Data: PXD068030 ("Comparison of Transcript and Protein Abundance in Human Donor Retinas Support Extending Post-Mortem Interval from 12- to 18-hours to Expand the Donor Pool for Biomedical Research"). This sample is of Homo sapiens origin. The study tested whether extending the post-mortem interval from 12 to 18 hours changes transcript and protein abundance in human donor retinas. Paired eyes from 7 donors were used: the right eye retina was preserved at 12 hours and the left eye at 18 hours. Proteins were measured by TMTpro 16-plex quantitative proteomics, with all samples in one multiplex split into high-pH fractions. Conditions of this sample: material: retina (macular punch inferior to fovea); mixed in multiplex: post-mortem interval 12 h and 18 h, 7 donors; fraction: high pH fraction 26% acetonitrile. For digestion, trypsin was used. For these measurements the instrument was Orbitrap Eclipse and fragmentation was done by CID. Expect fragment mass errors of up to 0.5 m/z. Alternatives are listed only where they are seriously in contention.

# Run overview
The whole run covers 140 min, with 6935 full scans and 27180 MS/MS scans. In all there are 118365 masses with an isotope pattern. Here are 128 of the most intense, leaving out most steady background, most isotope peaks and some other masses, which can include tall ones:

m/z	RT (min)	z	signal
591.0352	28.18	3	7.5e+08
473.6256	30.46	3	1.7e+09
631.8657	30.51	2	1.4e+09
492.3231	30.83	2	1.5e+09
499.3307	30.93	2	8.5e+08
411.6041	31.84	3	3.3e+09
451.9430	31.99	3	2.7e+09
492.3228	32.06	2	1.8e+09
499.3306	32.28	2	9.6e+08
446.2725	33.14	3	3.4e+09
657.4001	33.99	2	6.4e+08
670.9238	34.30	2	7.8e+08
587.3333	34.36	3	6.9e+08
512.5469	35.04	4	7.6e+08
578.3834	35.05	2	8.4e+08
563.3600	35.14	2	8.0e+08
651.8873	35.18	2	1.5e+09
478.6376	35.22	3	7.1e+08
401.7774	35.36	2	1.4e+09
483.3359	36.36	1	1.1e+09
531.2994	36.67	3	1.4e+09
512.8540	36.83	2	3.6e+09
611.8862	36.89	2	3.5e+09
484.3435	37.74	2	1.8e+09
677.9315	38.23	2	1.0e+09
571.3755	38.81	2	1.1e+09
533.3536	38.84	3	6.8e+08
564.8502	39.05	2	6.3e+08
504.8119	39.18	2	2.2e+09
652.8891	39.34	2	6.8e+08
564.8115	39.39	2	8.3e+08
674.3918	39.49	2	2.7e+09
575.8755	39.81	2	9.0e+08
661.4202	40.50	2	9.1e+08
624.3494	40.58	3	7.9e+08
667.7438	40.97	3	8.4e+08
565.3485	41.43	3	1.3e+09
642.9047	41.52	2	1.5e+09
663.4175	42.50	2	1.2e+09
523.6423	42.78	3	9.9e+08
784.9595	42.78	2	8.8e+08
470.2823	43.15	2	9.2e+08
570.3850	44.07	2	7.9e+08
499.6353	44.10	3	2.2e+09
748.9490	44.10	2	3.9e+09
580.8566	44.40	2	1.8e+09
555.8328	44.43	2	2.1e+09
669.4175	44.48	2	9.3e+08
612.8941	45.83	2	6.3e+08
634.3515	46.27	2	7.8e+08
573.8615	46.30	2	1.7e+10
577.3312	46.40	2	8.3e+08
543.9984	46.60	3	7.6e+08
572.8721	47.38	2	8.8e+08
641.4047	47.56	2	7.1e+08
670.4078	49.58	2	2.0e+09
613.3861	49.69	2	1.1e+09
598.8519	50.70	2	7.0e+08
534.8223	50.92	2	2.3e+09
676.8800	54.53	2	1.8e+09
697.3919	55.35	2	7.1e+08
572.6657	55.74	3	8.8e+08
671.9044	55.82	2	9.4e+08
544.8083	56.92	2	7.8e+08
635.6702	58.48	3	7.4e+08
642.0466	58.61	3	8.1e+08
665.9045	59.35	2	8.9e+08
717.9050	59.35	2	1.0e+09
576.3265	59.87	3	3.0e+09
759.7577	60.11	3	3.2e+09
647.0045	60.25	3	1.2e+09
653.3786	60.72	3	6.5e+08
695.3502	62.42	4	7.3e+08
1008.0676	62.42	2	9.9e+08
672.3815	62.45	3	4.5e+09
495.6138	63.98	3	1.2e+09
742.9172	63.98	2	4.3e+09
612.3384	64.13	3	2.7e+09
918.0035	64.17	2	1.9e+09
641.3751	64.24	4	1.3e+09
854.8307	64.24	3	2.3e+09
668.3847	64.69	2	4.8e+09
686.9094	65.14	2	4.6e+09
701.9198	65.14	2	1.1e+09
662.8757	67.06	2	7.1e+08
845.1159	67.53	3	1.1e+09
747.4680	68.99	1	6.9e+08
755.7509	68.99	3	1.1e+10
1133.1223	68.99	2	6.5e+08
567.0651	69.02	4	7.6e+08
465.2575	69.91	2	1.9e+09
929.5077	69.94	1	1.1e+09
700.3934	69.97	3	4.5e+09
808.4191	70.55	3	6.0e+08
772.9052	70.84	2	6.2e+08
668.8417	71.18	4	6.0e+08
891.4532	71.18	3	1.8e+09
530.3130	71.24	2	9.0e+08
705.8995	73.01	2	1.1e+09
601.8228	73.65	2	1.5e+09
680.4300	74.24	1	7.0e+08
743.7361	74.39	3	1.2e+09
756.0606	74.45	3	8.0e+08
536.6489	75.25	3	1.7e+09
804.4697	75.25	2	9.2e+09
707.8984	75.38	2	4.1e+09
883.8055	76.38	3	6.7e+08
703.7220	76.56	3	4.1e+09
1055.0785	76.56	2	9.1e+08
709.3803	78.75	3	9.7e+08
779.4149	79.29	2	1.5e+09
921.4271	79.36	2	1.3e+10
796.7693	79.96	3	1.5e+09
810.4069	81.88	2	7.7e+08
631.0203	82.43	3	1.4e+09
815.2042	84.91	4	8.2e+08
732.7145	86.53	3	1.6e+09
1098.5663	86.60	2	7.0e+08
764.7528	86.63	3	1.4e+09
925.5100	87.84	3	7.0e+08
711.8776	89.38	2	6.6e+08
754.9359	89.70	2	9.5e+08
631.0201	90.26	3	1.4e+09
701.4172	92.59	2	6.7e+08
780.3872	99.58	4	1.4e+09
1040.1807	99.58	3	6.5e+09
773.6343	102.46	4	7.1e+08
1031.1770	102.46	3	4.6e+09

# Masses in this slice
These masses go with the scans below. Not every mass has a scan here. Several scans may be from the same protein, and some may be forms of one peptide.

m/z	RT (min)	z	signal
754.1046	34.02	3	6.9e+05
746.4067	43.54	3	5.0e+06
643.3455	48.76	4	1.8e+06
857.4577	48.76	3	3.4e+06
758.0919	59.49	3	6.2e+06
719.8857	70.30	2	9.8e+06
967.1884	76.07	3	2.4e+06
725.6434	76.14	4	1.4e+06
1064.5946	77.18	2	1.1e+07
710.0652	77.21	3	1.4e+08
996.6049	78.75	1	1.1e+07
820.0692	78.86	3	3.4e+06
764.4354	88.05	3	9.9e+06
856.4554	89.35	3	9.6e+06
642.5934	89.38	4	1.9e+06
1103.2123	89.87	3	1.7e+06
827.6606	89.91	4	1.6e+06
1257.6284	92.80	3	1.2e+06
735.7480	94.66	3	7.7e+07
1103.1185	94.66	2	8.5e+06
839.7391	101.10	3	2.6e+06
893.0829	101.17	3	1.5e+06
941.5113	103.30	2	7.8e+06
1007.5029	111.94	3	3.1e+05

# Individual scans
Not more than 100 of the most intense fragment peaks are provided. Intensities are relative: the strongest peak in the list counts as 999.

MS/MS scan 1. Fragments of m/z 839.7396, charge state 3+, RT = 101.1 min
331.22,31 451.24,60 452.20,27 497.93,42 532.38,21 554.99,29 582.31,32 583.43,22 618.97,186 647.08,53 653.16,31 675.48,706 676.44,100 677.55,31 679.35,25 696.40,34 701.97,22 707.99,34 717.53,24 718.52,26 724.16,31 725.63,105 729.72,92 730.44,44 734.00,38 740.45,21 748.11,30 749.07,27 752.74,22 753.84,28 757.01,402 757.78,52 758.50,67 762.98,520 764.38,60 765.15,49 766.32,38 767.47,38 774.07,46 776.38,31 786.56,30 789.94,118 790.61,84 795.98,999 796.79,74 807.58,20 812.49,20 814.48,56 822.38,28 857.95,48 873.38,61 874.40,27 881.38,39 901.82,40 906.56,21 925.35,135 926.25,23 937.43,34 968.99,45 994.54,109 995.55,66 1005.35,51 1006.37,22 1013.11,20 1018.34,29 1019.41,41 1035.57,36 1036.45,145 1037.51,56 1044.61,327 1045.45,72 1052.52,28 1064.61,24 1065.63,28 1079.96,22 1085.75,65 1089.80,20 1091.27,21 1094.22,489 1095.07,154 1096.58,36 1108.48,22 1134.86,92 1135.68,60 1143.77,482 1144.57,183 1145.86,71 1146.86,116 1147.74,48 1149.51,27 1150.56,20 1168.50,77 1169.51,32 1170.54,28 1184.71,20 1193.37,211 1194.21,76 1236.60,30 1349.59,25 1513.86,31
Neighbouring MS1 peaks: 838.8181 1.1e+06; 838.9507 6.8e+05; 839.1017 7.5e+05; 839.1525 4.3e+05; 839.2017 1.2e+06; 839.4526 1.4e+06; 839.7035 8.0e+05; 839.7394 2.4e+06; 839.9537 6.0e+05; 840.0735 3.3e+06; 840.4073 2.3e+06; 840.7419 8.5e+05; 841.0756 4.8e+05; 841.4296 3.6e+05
Sequence: (tmtpro)-EANFDINQLYDC(cam)NWVVVN
Posterior probability: 90%
Protein: 2-oxoglutarate dehydrogenase complex component E1 (OGDH, Q02218)
Annotation:
331.22,y3
618.97,b8(2+)
675.48,b9(2+)
730.44,y6
757.01,b10(2+)
881.38,b5
994.54,b6
995.55,b6+i
1005.35,y8
1006.37,y8+i
1044.61,b14(2+)
1094.22,b15(2+)
1108.48,b7
1134.86,b16-H2O(2+)
1143.77,b16(2+)
1168.50,y9
1169.51,y9+i
1193.37,b17(2+)
1236.60,b8
1349.59,b9

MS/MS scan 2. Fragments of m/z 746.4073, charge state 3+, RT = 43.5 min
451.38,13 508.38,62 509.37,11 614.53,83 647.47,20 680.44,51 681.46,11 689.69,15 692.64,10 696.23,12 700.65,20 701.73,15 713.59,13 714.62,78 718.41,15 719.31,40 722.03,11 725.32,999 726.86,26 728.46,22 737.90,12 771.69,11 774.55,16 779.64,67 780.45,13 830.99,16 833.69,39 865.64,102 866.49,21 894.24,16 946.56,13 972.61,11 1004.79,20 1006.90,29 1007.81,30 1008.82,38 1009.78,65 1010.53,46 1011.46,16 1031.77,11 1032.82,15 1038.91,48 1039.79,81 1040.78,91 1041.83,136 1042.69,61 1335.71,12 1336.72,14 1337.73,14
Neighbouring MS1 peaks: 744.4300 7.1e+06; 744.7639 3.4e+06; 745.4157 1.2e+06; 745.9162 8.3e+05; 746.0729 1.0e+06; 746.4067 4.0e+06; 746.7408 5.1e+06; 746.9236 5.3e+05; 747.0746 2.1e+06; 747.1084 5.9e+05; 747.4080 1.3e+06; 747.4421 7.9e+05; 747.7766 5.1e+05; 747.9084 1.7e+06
Sequence: (tmtpro)-M(ox)LMAAGDK(tmtpro)DGDGK(tmtpro)
Posterior probability: 60%
Other contenders: (tmtpro)-MLM(ox)AAGDK(tmtpro)DGDGK(tmtpro), 40%
The peaks do not settle the modification site.
Protein: Parvalbumin alpha (PVALB, P20472)
Annotation (top candidate):
508.38,y2
509.37,y2+i
614.53,y6(2+)
680.44,y4
681.46,y4+i
726.86,y9-H2O(2+)
779.64,b9(2+)
865.64,b11(2+)

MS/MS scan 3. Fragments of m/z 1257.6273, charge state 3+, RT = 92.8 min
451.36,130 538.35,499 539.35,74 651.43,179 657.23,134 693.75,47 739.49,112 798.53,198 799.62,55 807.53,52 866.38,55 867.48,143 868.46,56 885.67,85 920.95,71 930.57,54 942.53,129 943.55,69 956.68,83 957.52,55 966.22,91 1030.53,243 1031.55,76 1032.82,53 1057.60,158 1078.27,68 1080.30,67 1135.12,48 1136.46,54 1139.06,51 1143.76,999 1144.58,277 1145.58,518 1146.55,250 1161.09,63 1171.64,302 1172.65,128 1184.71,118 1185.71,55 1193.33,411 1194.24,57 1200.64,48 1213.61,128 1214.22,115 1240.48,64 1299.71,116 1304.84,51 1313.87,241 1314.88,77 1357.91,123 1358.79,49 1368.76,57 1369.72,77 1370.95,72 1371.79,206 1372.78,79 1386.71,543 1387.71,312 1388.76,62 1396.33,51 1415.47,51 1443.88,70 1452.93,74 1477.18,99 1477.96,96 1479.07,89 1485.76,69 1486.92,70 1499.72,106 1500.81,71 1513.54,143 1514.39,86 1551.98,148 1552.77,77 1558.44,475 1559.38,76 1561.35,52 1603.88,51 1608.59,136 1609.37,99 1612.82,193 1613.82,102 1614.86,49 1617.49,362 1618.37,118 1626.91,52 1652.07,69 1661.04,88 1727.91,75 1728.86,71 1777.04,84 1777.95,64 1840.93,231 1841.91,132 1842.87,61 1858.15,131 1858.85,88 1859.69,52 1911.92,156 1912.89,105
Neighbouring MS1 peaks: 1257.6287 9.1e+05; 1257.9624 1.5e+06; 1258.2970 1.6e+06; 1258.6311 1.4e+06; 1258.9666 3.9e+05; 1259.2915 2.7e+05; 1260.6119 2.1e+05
Sequence: (tmtpro)-TLGYQYDPEQLDLAENMVSQNDGSFISK(tmtpro)
Posterior probability: 99%
Protein: Nectin-1 (NECTIN1, Q15223)
Annotation:
451.36,y1
538.35,y2
539.35,y2+i
651.43,y3
739.49,b4
798.53,y4
799.62,y4+i
867.48,b5
885.67,y5
930.57,y14(2+)
942.53,y6
943.55,y6+i
956.68,b14(2+)
966.22,y15(2+)
1030.53,b6
1031.55,b6+i
1057.60,y7
1078.27,b16(2+)
1080.30,y17(2+)
1143.76,b17(2+)
1145.58,b7
1146.55,b7+i
1171.64,y8
1172.65,y8+i
1193.33,b18(2+)
1200.64,y19(2+)
1299.71,y9
1313.87,y21(2+)
1357.91,b21(2+)
1368.76,y10-H2O
1369.72,y10-NH3
1386.71,y10
1387.71,y10+i
1452.93,y23(2+)
1485.76,y11
1486.92,y11+i
1499.72,b10
1500.81,b10+i
1551.98,b25-H2O(2+)
1612.82,b11
1613.82,b11+i
1617.49,b26(2+)
1626.91,y26(2+)
1661.04,b27(2+)
1727.91,b12
1728.86,b12+i
1840.93,b13
1841.91,b13+i
1911.92,b14
1912.89,b14+i

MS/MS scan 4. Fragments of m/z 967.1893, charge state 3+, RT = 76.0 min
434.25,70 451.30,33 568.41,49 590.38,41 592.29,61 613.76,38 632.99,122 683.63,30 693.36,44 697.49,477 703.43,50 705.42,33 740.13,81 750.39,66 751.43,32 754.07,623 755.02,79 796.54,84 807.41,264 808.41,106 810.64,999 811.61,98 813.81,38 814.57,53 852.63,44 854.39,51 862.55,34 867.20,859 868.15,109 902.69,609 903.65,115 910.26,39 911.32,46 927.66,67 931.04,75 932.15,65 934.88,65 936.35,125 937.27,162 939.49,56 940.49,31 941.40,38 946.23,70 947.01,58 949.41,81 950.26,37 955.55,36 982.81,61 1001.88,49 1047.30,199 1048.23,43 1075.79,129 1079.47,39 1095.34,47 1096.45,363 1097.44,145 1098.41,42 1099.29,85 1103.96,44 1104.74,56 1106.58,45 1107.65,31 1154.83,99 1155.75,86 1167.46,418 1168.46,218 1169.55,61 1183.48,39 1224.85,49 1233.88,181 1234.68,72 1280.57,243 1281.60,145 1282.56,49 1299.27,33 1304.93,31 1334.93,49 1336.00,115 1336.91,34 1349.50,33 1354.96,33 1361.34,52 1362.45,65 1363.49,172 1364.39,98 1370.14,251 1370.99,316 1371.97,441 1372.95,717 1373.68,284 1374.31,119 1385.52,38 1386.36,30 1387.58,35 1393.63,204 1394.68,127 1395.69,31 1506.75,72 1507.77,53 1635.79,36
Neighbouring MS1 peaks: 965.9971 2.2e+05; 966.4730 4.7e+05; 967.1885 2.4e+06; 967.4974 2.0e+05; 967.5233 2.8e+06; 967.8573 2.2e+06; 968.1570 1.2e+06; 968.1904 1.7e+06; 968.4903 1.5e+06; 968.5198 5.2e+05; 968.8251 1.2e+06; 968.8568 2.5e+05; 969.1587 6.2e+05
Sequence: (tmtpro)-EGVLK(tmtpro)EEILLAC(cam)EGGTGTC(cam)VR
Posterior probability: 99%
Protein: Adipose-secreted signaling protein (ADISSP, Q9GZN8)
Annotation:
590.38,b3
592.29,y5
632.99,b6(2+)
693.36,y6
697.49,y13(2+) or b7(2+)
703.43,b4
750.39,y7
751.43,y7+i
754.07,y14(2+) or b8(2+)
807.41,y8
808.41,y8+i
810.64,b9(2+)
867.20,b10(2+)
902.69,b11(2+)
936.35,y9
1047.30,b13(2+)
1075.79,b14(2+)
1096.45,y10
1097.44,y10+i
1099.29,y17(2+)
1154.83,b16(2+)
1167.46,y11
1168.46,y11+i
1233.88,y20(2+) or b18(2+)
1280.57,y12
1281.60,y12+i
1363.49,b20(2+)
1393.63,y13
1394.68,y13+i
1506.75,y14
1507.77,y14+i
1635.79,y15

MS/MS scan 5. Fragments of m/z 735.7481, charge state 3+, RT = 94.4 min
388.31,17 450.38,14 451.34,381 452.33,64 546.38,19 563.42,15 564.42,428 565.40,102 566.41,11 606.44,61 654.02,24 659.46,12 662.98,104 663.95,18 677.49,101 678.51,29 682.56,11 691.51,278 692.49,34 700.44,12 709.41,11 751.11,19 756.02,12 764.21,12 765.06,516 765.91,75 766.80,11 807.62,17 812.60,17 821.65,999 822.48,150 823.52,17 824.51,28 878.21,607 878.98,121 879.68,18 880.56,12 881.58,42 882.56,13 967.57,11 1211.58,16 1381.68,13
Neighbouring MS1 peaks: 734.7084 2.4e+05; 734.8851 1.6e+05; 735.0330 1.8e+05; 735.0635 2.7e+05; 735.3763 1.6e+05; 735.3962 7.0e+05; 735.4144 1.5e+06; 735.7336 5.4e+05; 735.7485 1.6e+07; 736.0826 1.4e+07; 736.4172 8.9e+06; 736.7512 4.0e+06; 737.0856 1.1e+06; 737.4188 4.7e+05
Sequence: (tmtpro)-SGFIEEDELGFILK(tmtpro)
Posterior probability: 99%
Protein: Parvalbumin alpha (PVALB, P20472)
Annotation:
451.34,y1
452.33,y1+i
564.42,y2
565.40,y2+i
606.44,b8(2+)
654.02,b9-H2O(2+)
662.98,b9(2+)
677.49,y3
678.51,y3+i
691.51,b10(2+) or b4-H2O
765.06,b11(2+)
821.65,b12(2+)
824.51,y4
878.21,b13(2+)
881.58,y5
882.56,y5+i
1211.58,b8
1381.68,b10

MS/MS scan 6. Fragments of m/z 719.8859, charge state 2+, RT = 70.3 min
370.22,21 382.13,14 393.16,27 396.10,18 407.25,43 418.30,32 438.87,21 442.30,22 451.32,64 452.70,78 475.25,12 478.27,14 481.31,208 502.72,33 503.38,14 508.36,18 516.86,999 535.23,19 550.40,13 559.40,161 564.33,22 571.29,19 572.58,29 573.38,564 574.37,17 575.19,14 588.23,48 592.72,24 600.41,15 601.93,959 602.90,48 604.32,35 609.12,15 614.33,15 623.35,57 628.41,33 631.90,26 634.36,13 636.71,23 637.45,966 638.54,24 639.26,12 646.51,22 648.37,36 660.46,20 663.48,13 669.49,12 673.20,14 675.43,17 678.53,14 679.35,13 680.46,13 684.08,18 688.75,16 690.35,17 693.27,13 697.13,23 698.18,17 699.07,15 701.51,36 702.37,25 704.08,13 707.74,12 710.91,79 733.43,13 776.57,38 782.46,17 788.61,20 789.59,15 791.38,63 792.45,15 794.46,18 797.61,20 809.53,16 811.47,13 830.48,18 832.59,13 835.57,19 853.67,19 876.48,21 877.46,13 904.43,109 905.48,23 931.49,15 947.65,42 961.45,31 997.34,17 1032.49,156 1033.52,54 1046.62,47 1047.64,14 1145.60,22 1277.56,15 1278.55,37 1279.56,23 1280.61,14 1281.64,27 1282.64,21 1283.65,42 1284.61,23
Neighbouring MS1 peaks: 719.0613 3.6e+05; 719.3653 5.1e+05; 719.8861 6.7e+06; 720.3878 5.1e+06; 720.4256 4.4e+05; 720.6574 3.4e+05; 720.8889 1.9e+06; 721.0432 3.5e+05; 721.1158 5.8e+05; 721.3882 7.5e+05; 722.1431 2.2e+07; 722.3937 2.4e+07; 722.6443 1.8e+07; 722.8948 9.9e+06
Sequence: (tmtpro)-HEGYLGAIGAF
Posterior probability: 99%
Protein: 4'-phosphopantetheine phosphatase (PANK4, Q9NVE7)
Annotation:
407.25,y4
442.30,b1
481.31,b6(2+)
516.86,b7(2+)
573.38,b8(2+)
601.93,b9(2+)
628.41,b3
637.45,b10(2+)
648.37,y7
710.91,prec-H2O(2+)
791.38,b4
792.45,b4+i
876.48,a5
904.43,b5
905.48,b5+i
961.45,b6
1032.49,b7
1033.52,b7+i
1145.60,b8

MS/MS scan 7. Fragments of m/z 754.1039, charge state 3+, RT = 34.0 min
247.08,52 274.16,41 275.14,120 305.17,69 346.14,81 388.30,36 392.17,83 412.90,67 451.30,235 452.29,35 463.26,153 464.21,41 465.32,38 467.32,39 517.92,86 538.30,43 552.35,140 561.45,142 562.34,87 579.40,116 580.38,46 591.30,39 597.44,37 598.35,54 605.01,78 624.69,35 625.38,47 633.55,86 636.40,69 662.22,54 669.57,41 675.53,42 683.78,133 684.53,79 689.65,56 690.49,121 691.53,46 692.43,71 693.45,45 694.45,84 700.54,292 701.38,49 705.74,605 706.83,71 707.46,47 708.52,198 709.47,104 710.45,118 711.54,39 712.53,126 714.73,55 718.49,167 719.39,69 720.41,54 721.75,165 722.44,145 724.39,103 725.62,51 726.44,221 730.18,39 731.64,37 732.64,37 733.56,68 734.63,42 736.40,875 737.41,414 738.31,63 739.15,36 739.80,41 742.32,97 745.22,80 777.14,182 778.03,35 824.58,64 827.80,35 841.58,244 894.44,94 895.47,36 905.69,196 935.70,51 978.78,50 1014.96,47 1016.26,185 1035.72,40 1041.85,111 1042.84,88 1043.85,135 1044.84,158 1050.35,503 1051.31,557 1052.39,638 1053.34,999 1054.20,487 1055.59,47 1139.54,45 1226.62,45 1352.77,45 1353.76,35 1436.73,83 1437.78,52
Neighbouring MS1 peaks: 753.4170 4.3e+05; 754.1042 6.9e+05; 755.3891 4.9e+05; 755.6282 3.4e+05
Sequence: (tmtpro)-SK(tmtpro)PLSSGTGEEQK(tmtpro)
Posterior probability: 99%
Protein: Protein bassoon (BSN, Q9UPA5)
Annotation:
392.17,b1
451.30,y1
452.29,y1+i
517.92,b4(2+) or y7-H2O(2+)
579.40,y2
580.38,y2+i
633.55,b7(2+)
683.78,b8(2+)
690.49,y3-H2O
691.53,y3-H2O+i
708.52,y3
709.47,y3+i
712.53,b9(2+)
777.14,b10(2+)
824.58,b2
841.58,b11(2+)
894.44,y5
895.47,y5+i
905.69,b12(2+)
1052.39,y7
1139.54,y8
1226.62,y9
1436.73,y11
1437.78,y11+i

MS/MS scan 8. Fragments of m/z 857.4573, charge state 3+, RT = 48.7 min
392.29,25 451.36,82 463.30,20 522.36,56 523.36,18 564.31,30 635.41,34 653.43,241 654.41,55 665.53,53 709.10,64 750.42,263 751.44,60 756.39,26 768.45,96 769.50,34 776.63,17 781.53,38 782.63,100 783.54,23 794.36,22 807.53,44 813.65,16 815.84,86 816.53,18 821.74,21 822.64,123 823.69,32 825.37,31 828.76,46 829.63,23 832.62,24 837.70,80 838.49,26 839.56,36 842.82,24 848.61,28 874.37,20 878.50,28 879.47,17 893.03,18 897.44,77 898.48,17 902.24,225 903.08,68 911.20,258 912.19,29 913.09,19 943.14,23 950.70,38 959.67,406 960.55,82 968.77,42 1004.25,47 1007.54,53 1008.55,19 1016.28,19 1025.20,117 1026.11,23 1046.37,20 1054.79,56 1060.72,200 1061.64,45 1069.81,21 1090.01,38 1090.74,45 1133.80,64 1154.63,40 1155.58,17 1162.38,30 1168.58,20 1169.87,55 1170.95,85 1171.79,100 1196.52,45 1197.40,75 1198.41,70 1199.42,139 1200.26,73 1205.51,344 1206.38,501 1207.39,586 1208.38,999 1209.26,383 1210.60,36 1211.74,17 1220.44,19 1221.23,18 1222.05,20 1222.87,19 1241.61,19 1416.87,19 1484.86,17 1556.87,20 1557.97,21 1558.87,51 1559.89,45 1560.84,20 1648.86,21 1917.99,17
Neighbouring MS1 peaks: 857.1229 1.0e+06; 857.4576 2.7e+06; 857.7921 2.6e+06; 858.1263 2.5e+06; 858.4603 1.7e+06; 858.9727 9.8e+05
Sequence: (tmtpro)-SATADQEFSK(tmtpro)EDMAK(tmtpro)
Posterior probability: 99%
Protein: 4'-phosphopantetheine phosphatase (PANK4, Q9NVE7)
Annotation:
392.29,b1
451.36,y1
463.30,b2
522.36,y2
523.36,y2+i
564.31,b3
653.43,y3
654.41,y3+i
665.53,y6(2+)
709.10,y7(2+)
750.42,b5
768.45,y4
769.50,y4+i
782.63,y8(2+)
837.70,b10(2+)
878.50,b6
897.44,y5
898.48,y5+i
902.24,b11(2+) or y10-H2O(2+)
911.20,y10(2+)
959.67,b12(2+)
1004.25,y12(2+)
1007.54,b7
1008.55,b7+i
1025.20,b13(2+)
1054.79,y13(2+)
1060.72,b14(2+)
1090.01,y14(2+)
1154.63,b8
1155.58,b8+i
1241.61,b9
1416.87,y7
1917.99,b12

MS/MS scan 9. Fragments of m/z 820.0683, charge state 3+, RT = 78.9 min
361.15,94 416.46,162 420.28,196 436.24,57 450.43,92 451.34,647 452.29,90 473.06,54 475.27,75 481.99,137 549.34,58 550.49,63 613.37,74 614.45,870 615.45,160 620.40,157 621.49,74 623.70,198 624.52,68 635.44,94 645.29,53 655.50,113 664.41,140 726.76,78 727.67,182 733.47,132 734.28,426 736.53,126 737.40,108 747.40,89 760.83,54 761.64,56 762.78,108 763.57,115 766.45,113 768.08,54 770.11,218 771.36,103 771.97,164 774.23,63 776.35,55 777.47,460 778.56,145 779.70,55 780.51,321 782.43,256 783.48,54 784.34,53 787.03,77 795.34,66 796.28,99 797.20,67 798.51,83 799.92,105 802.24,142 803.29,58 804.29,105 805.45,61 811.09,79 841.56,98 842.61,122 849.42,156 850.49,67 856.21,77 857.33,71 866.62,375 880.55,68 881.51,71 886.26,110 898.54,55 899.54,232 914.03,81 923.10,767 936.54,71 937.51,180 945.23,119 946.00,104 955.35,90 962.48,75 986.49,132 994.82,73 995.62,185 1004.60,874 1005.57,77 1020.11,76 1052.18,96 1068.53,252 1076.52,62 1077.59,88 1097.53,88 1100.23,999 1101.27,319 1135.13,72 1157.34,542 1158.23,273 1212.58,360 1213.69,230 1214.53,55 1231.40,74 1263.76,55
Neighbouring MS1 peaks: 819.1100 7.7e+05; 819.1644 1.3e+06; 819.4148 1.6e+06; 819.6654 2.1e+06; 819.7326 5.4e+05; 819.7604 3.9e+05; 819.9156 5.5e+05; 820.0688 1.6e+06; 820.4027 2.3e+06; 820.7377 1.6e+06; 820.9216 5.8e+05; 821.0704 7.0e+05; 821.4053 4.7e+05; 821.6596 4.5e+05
Sequence: (tmtpro)-DPFLC(cam)C(cam)DPYSGDLYK(tmtpro)
Posterior probability: 99%
Protein: Kelch repeat and BTB domain-containing protein 6 (KBTBD6, Q86V97)
Annotation:
420.28,b1
450.43,y5(2+)
451.34,y1
452.29,y1+i
614.45,y2
615.45,y2+i
655.50,b8(2+)
664.41,b3
761.64,y10(2+)
777.47,b4
778.56,b4+i
780.51,b10(2+)
799.92,b11-H2O(2+)
841.56,y11(2+)
842.61,y4
866.62,b12(2+)
881.51,y5-H2O
899.54,y5
914.03,b13-H2O(2+)
923.10,b13(2+)
937.51,b5
986.49,y6
995.62,b14-H2O(2+)
1004.60,b14(2+)
1020.11,y14(2+)
1097.53,b6
1212.58,b7
1213.69,b7+i

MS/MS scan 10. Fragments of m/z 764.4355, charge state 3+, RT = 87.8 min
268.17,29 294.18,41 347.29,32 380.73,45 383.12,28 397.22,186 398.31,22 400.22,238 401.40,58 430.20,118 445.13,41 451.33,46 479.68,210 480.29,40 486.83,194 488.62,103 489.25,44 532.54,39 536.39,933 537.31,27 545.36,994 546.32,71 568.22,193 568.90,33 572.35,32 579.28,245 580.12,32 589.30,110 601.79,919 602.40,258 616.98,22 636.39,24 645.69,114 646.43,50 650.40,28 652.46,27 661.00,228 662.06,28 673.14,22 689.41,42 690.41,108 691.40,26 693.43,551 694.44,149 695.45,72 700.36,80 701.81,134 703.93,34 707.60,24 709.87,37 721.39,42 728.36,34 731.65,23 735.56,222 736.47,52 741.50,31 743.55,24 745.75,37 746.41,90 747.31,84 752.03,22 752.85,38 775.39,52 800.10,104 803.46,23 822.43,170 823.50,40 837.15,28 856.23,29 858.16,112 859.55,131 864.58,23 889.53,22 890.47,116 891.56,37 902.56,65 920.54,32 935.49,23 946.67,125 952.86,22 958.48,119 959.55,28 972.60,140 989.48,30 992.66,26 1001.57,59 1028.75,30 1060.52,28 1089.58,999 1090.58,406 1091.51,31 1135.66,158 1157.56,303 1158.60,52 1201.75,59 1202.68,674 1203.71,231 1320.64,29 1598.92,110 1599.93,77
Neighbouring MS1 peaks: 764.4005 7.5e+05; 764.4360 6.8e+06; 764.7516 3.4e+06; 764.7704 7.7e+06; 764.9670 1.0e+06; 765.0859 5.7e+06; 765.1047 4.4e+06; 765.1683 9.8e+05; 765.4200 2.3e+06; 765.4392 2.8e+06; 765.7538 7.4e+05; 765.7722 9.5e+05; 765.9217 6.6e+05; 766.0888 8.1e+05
Sequence: (tmtpro)-ADVAVESLIPGLEPPVPQR
Posterior probability: 99%
Protein: AP2-associated protein kinase 1 (AAK1, Q2M2I8)
Annotation:
347.29,y6(2+)
400.22,y3
401.40,y3+i
536.39,y10-H2O(2+) or b8-H2O(2+)
545.36,y10(2+)
572.35,b3-H2O
579.28,y5-NH3
580.12,y5-NH3+i
601.79,y11(2+) or b9(2+)
693.43,y6
694.44,y6+i
701.81,y13(2+)
735.56,b12(2+)
800.10,b13(2+)
822.43,y7
823.50,y7+i
889.53,b6
935.49,y8
946.67,b16(2+)
958.48,y18(2+) or b7-H2O
992.66,y9
1089.58,y10 or b8
1202.68,y11 or b9
1598.92,b13
1599.93,b13+i

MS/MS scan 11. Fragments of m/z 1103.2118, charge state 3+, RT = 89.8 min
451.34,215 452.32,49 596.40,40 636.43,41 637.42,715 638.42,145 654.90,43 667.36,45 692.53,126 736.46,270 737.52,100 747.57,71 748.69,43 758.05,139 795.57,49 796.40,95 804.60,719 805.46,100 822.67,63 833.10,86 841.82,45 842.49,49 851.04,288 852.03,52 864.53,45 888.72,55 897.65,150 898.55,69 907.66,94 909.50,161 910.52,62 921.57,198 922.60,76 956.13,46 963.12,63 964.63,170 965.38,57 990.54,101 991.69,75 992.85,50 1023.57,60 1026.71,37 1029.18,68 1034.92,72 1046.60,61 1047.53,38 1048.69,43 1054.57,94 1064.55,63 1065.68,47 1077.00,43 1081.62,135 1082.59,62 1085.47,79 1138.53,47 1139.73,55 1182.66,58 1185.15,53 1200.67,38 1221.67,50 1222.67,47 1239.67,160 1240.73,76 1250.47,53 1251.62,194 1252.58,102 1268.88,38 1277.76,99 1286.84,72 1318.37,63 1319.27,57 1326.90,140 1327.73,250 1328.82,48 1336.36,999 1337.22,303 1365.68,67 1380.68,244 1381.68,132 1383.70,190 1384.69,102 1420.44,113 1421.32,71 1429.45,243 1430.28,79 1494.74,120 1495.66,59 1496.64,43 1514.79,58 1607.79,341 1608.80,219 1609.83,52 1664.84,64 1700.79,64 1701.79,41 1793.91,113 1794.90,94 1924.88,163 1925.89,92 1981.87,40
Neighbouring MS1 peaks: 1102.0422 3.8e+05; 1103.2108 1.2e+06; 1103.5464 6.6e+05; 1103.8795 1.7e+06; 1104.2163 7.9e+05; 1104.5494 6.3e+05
Sequence: (tmtpro)-YQAEINDLENLGEMGSGTC(cam)GQVWK(tmtpro)
Posterior probability: 99%
Protein: Dual specificity mitogen-activated protein kinase kinase 7 (MAP2K7, O14733)
Annotation:
451.34,y1
452.32,y1+i
596.40,b2
637.42,y2
638.42,y2+i
667.36,b3
692.53,y10(2+)
736.46,y3
737.52,y3+i
758.05,y11(2+)
796.40,b4
804.60,b11(2+)
833.10,b12(2+)
851.04,y13(2+)
864.53,y4
897.65,b13(2+)
907.66,y14(2+)
909.50,b5
910.52,b5+i
921.57,y5
922.60,y5+i
963.12,b14(2+)
964.63,y15(2+)
1023.57,b6
1029.18,y16(2+)
1034.92,b16(2+)
1054.57,b17-H2O(2+)
1064.55,y6-NH3
1065.68,y6-NH3+i
1081.62,y6
1082.59,y6+i
1085.47,y17(2+)
1138.53,b7
1182.66,y7
1185.15,b19-H2O(2+)
1221.67,y8-H2O
1239.67,y8
1240.73,y8+i
1251.62,b8
1252.58,b8+i
1277.76,b21-H2O(2+)
1336.36,b22(2+)
1365.68,y10-H2O
1380.68,b9
1381.68,b9+i
1383.70,y10
1384.69,y10+i
1420.44,b23-H2O(2+) or y23(2+)
1429.45,b23(2+)
1494.74,b10
1495.66,b10+i
1514.79,y11
1607.79,b11
1608.80,b11+i
1664.84,b12
1700.79,y13
1701.79,y13+i
1793.91,b13
1794.90,b13+i
1924.88,b14
1925.89,b14+i
1981.87,b15

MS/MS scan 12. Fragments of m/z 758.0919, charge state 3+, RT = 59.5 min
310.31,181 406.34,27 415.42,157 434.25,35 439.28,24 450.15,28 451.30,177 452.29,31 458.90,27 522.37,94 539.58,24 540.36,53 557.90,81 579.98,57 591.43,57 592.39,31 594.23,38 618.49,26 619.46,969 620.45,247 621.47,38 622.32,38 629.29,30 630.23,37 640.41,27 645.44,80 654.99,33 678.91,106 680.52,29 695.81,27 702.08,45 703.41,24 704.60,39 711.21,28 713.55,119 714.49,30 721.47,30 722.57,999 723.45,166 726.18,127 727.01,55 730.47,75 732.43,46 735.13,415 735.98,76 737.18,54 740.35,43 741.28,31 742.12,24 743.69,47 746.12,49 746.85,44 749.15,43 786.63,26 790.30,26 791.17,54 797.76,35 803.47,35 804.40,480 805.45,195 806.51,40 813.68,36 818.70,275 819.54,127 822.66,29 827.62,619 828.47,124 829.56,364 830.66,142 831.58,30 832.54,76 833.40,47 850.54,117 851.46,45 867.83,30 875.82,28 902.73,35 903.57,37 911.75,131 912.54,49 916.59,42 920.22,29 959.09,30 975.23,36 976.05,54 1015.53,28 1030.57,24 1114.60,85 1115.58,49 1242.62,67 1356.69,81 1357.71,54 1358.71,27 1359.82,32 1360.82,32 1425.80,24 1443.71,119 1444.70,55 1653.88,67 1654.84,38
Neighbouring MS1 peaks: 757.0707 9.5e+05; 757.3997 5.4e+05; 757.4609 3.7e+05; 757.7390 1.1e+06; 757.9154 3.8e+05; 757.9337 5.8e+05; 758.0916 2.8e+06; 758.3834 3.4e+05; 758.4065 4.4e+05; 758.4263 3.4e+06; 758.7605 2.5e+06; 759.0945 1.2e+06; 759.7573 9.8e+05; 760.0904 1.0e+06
Sequence: (tmtpro)-EC(cam)PIPNVQNSPIPAK(tmtpro)
Posterior probability: 99%
Protein: AP2-associated protein kinase 1 (AAK1, Q2M2I8)
Annotation:
310.31,y3(2+)
415.42,y5(2+)
434.25,b1
451.30,y1
452.29,y1+i
522.37,y2
557.90,b7(2+)
579.98,y8(2+)
594.23,b2
619.46,y3
620.45,y3+i
678.91,b9(2+)
713.55,b10-H2O(2+)
722.57,b10(2+)
726.18,y11-H2O(2+)
732.43,y4
735.13,y11(2+)
804.40,b4
805.45,b4+i
818.70,b12-H2O(2+)
827.62,b12(2+)
829.56,y5
830.66,y5+i
911.75,b14(2+) or y14-NH3(2+)
916.59,y6
1015.53,b6
1030.57,y7
1114.60,b7
1115.58,b7+i
1242.62,b8
1356.69,b9
1357.71,b9+i
1443.71,b10
1444.70,b10+i
1653.88,b12
1654.84,b12+i

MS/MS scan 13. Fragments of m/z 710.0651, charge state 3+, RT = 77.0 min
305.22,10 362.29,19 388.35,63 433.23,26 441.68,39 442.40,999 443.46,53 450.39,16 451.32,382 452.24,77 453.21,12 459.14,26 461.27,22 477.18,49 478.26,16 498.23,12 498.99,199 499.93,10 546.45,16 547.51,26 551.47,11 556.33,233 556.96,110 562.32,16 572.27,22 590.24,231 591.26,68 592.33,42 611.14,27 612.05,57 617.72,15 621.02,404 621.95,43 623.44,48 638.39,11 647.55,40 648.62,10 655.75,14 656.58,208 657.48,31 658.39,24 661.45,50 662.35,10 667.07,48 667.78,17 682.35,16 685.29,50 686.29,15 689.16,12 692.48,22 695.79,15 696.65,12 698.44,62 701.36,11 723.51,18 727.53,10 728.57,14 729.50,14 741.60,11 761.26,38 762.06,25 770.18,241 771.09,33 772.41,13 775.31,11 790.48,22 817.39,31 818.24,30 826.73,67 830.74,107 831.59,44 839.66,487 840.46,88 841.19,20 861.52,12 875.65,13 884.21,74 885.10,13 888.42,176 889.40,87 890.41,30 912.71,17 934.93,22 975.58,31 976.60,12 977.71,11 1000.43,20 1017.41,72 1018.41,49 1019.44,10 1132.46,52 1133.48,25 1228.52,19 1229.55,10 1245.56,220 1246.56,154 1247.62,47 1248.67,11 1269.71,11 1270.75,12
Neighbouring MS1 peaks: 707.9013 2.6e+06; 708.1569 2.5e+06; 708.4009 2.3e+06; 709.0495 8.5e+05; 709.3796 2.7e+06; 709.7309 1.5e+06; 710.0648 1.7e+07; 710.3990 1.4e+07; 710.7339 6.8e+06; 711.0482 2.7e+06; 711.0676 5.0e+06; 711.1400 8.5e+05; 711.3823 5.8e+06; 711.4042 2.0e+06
Sequence: (ac)-SMTDLLNAEDIK(tmtpro)K(tmtpro)
Posterior probability: 99%
Protein: Parvalbumin alpha (PVALB, P20472)
Annotation:
442.40,y2(2+)
451.32,y1
452.24,y1+i
459.14,b4-H2O
477.18,b4
478.26,b4+i
498.99,y3(2+)
556.33,y4(2+)
572.27,b5-H2O
590.24,b5
591.26,b5+i
621.02,y5(2+)
656.58,y6(2+)
685.29,b6-H2O
686.29,b6-H2O+i
770.18,y8(2+)
817.39,b7
826.73,y9(2+)
830.74,b12-H2O(2+) or b12-NH3(2+)
839.66,b12(2+)
884.21,y10(2+)
888.42,b8
889.40,b8+i
1017.41,b9
1018.41,b9+i
1132.46,b10
1133.48,b10+i
1245.56,b11
1246.56,b11+i

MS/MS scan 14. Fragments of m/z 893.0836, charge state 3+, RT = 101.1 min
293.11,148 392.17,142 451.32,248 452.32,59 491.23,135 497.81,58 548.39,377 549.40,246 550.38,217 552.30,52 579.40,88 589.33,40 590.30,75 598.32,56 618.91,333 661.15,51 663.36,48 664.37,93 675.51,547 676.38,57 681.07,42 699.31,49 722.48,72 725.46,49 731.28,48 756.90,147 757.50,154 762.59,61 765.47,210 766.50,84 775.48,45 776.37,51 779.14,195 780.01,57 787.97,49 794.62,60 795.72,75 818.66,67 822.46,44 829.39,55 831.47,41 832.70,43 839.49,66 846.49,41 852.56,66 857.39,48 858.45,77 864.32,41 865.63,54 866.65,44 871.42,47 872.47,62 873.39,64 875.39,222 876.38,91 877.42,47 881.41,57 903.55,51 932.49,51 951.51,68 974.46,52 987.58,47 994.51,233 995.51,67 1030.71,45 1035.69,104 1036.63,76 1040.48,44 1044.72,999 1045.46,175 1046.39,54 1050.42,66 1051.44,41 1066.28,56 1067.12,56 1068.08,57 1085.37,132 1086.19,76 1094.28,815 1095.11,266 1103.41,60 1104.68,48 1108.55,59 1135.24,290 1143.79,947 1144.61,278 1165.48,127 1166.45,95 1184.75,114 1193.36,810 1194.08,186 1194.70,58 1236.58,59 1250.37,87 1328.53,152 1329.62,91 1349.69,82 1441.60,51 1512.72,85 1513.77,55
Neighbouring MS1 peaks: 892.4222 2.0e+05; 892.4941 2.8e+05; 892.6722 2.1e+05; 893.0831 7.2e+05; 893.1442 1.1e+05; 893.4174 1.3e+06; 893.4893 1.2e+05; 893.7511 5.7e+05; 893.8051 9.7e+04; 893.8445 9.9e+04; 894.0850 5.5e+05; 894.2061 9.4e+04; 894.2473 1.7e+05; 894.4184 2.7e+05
Compared with scan 1, the neutral mass is about 160.03 Da heavier. Shared peaks include scan 1's b8(2+), b9, b9(2+), b10(2+), b14(2+), b15(2+), b16(2+) and b17(2+). Moved by the same mass: scan 1's y3 to 491.23 (y4 here), y8 to 1165.48 (y9 here), y9 to 1328.53 (y10 here).
Sequence: (tmtpro)-EANFDINQLYDC(cam)NWVVVNC(cam)
Posterior probability: 90%
Protein: 2-oxoglutarate dehydrogenase complex component E1 (OGDH, Q02218)
Annotation:
293.11,y2
392.17,y3
491.23,y4
590.30,y5
618.91,b8(2+)
675.51,b9(2+)
756.90,b10(2+)
776.37,y6
873.39,y7-NH3
881.41,b5
951.51,b13(2+)
994.51,b6
995.51,b6+i
1035.69,b14-H2O(2+)
1044.72,b14(2+)
1050.42,y8
1051.44,y8+i
1094.28,b15(2+)
1108.55,b7
1143.79,b16(2+)
1165.48,y9
1166.45,y9+i
1193.36,b17(2+)
1236.58,b8
1250.37,b18(2+)
1328.53,y10
1329.62,y10+i
1349.69,b9
1441.60,y11
1512.72,b10
1513.77,b10+i

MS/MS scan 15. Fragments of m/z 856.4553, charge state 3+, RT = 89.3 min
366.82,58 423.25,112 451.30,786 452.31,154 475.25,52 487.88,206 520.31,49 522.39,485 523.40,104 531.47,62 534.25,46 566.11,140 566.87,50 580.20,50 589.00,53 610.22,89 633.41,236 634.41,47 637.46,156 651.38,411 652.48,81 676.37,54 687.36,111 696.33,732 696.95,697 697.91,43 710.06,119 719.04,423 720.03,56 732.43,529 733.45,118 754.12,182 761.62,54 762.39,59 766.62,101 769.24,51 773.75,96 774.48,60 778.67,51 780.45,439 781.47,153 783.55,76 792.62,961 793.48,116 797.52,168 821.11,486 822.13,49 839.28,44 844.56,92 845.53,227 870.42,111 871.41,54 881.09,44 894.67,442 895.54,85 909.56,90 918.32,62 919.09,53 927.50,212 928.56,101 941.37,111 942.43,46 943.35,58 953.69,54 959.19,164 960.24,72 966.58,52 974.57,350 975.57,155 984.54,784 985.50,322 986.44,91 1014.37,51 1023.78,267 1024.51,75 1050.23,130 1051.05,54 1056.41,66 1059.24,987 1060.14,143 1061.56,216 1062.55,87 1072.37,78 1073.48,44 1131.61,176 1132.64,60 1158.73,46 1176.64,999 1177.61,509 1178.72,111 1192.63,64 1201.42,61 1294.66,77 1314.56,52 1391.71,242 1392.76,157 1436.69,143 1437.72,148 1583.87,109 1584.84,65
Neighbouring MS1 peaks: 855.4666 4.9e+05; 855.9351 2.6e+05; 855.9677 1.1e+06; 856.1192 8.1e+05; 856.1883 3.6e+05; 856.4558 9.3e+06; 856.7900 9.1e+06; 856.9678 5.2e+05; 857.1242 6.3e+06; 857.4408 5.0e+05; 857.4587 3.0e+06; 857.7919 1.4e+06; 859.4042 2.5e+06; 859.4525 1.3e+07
Sequence: (tmtpro)-AVSAVLESDPYFGFEEAK(tmtpro)
Posterior probability: 99%
Protein: 4'-phosphopantetheine phosphatase (PANK4, Q9NVE7)
Annotation:
423.25,b6(2+)
451.30,y1
452.31,y1+i
475.25,b2
487.88,b7(2+)
522.39,y2
523.40,y2+i
534.25,a3
589.00,b9(2+)
633.41,b4
637.46,b10(2+)
651.38,y3
652.48,y3+i
687.36,y9-H2O(2+)
696.33,y9(2+)
710.06,b11-H2O(2+)
719.04,b11(2+)
732.43,b5
733.45,b5+i
754.12,y10(2+)
762.39,y4-H2O
780.45,y4
781.47,y4+i
783.55,b12-H2O(2+)
792.62,b12(2+)
797.52,y11(2+)
821.11,b13(2+)
845.53,b6
894.67,b14(2+)
909.56,y13-H2O(2+) or y5-H2O
927.50,y5
928.56,y5+i
959.19,b15(2+) or y14-H2O(2+)
966.58,y6-H2O
974.57,b7
975.57,b7+i
984.54,y6
985.50,y6+i
1023.78,b16(2+)
1050.23,b17-H2O(2+)
1059.24,b17(2+)
1061.56,b8
1062.55,b8+i
1131.61,y7
1132.64,y7+i
1176.64,b9
1177.61,b9+i
1294.66,y8
1391.71,y9
1392.76,y9+i
1436.69,b11
1437.72,b11+i
1583.87,b12
1584.84,b12+i

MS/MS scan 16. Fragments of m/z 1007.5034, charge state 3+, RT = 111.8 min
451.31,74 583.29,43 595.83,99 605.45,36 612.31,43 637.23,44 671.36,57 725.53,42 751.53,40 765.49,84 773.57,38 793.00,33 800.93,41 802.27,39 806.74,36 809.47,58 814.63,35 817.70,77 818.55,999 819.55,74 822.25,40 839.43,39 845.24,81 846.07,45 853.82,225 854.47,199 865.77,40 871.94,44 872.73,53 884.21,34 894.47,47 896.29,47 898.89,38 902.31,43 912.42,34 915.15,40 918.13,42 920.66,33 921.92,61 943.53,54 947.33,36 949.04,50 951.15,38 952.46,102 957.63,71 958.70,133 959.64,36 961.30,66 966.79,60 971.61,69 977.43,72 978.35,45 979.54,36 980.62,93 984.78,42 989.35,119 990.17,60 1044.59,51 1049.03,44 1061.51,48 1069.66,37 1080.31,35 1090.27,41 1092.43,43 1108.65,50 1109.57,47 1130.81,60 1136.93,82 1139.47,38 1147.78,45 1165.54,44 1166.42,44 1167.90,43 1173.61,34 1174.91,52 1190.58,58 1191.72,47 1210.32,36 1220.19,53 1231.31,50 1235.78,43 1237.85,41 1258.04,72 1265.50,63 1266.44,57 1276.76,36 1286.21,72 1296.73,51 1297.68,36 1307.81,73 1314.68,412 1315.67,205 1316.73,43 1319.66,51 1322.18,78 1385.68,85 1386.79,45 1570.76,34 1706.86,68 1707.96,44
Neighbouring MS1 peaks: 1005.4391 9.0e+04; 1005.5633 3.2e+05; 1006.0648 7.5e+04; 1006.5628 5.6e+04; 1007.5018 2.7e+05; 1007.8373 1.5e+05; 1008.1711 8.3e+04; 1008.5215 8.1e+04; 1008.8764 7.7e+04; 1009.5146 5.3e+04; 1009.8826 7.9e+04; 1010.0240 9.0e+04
Sequence: (tmtpro)-NVSTGDVNVEMNAAPGVDLTQLLNNM
Posterior probability: 90%
Protein: Keratin, type I cytoskeletal 10 (KRT10, P13645) (or a close relative), a common contaminant
Annotation:
595.83,b9(2+)
605.45,b3
818.55,b13(2+)
845.24,b14-H2O(2+)
853.82,b14(2+)
977.43,b7
978.35,b7+i
980.62,b17(2+)
1061.51,y9
1190.58,b9
1191.72,b9+i
1314.68,y12
1315.67,y12+i
1319.66,b10
1385.68,y13
1386.79,y13+i
1570.76,y15
1706.86,b14
1707.96,b14+i

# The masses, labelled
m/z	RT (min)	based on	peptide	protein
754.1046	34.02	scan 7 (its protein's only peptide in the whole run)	(tmtpro)-SK(tmtpro)PLSSGTGEEQK(tmtpro)	BSN (rests on one peptide)
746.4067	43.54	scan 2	(tmtpro)-M(ox)LMAAGDK(tmtpro)DGDGK(tmtpro) (site uncertain)	PVALB
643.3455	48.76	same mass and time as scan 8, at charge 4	(tmtpro)-SATADQEFSK(tmtpro)EDMAK(tmtpro)	PANK4
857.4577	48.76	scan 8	(tmtpro)-SATADQEFSK(tmtpro)EDMAK(tmtpro)	PANK4
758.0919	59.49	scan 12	(tmtpro)-EC(cam)PIPNVQNSPIPAK(tmtpro)	AAK1
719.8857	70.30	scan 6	(tmtpro)-HEGYLGAIGAF	PANK4
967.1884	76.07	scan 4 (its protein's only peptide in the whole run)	(tmtpro)-EGVLK(tmtpro)EEILLAC(cam)EGGTGTC(cam)VR	ADISSP (rests on one peptide)
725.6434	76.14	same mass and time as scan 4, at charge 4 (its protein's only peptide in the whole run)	(tmtpro)-EGVLK(tmtpro)EEILLAC(cam)EGGTGTC(cam)VR	ADISSP (rests on one peptide)
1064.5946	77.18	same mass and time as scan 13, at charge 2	(ac)-SMTDLLNAEDIK(tmtpro)K(tmtpro)	PVALB
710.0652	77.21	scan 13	(ac)-SMTDLLNAEDIK(tmtpro)K(tmtpro)	PVALB
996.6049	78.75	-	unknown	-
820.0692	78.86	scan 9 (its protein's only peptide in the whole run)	(tmtpro)-DPFLC(cam)C(cam)DPYSGDLYK(tmtpro)	KBTBD6 (rests on one peptide)
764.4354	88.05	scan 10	(tmtpro)-ADVAVESLIPGLEPPVPQR	AAK1
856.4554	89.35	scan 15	(tmtpro)-AVSAVLESDPYFGFEEAK(tmtpro)	PANK4
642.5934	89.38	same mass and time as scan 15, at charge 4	(tmtpro)-AVSAVLESDPYFGFEEAK(tmtpro)	PANK4
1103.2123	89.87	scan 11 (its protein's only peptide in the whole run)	(tmtpro)-YQAEINDLENLGEMGSGTC(cam)GQVWK(tmtpro)	MAP2K7 (rests on one peptide)
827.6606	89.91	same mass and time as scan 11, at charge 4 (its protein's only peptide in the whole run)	(tmtpro)-YQAEINDLENLGEMGSGTC(cam)GQVWK(tmtpro)	MAP2K7 (rests on one peptide)
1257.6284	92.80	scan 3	(tmtpro)-TLGYQYDPEQLDLAENMVSQNDGSFISK(tmtpro)	NECTIN1
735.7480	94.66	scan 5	(tmtpro)-SGFIEEDELGFILK(tmtpro)	PVALB
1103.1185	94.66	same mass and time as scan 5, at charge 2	(tmtpro)-SGFIEEDELGFILK(tmtpro)	PVALB
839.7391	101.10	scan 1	(tmtpro)-EANFDINQLYDC(cam)NWVVVN	OGDH
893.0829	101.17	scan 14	(tmtpro)-EANFDINQLYDC(cam)NWVVVNC(cam)	OGDH
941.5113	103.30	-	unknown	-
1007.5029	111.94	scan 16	(tmtpro)-NVSTGDVNVEMNAAPGVDLTQLLNNM	KRT10 (or a close relative), a contaminant

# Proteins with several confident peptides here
- Scans 1 and 14: 2 peptides of 2-oxoglutarate dehydrogenase complex component E1 (OGDH, Q02218). These scans cover residues 814-832 of its 1023 residues.
- Scans 2, 5 and 13: 3 peptides of Parvalbumin alpha (PVALB, P20472). These scans cover residues 2-14, 56-69 and 85-97 of its 110 residues.
- Scans 6, 8 and 15: 3 peptides of 4'-phosphopantetheine phosphatase (PANK4, Q9NVE7). These scans cover residues 279-293, 355-365 and 573-590 of its 773 residues.
- Scans 10 and 12: 2 peptides of AP2-associated protein kinase 1 (AAK1, Q2M2I8). These scans cover residues 318-332 and 825-843 of its 961 residues.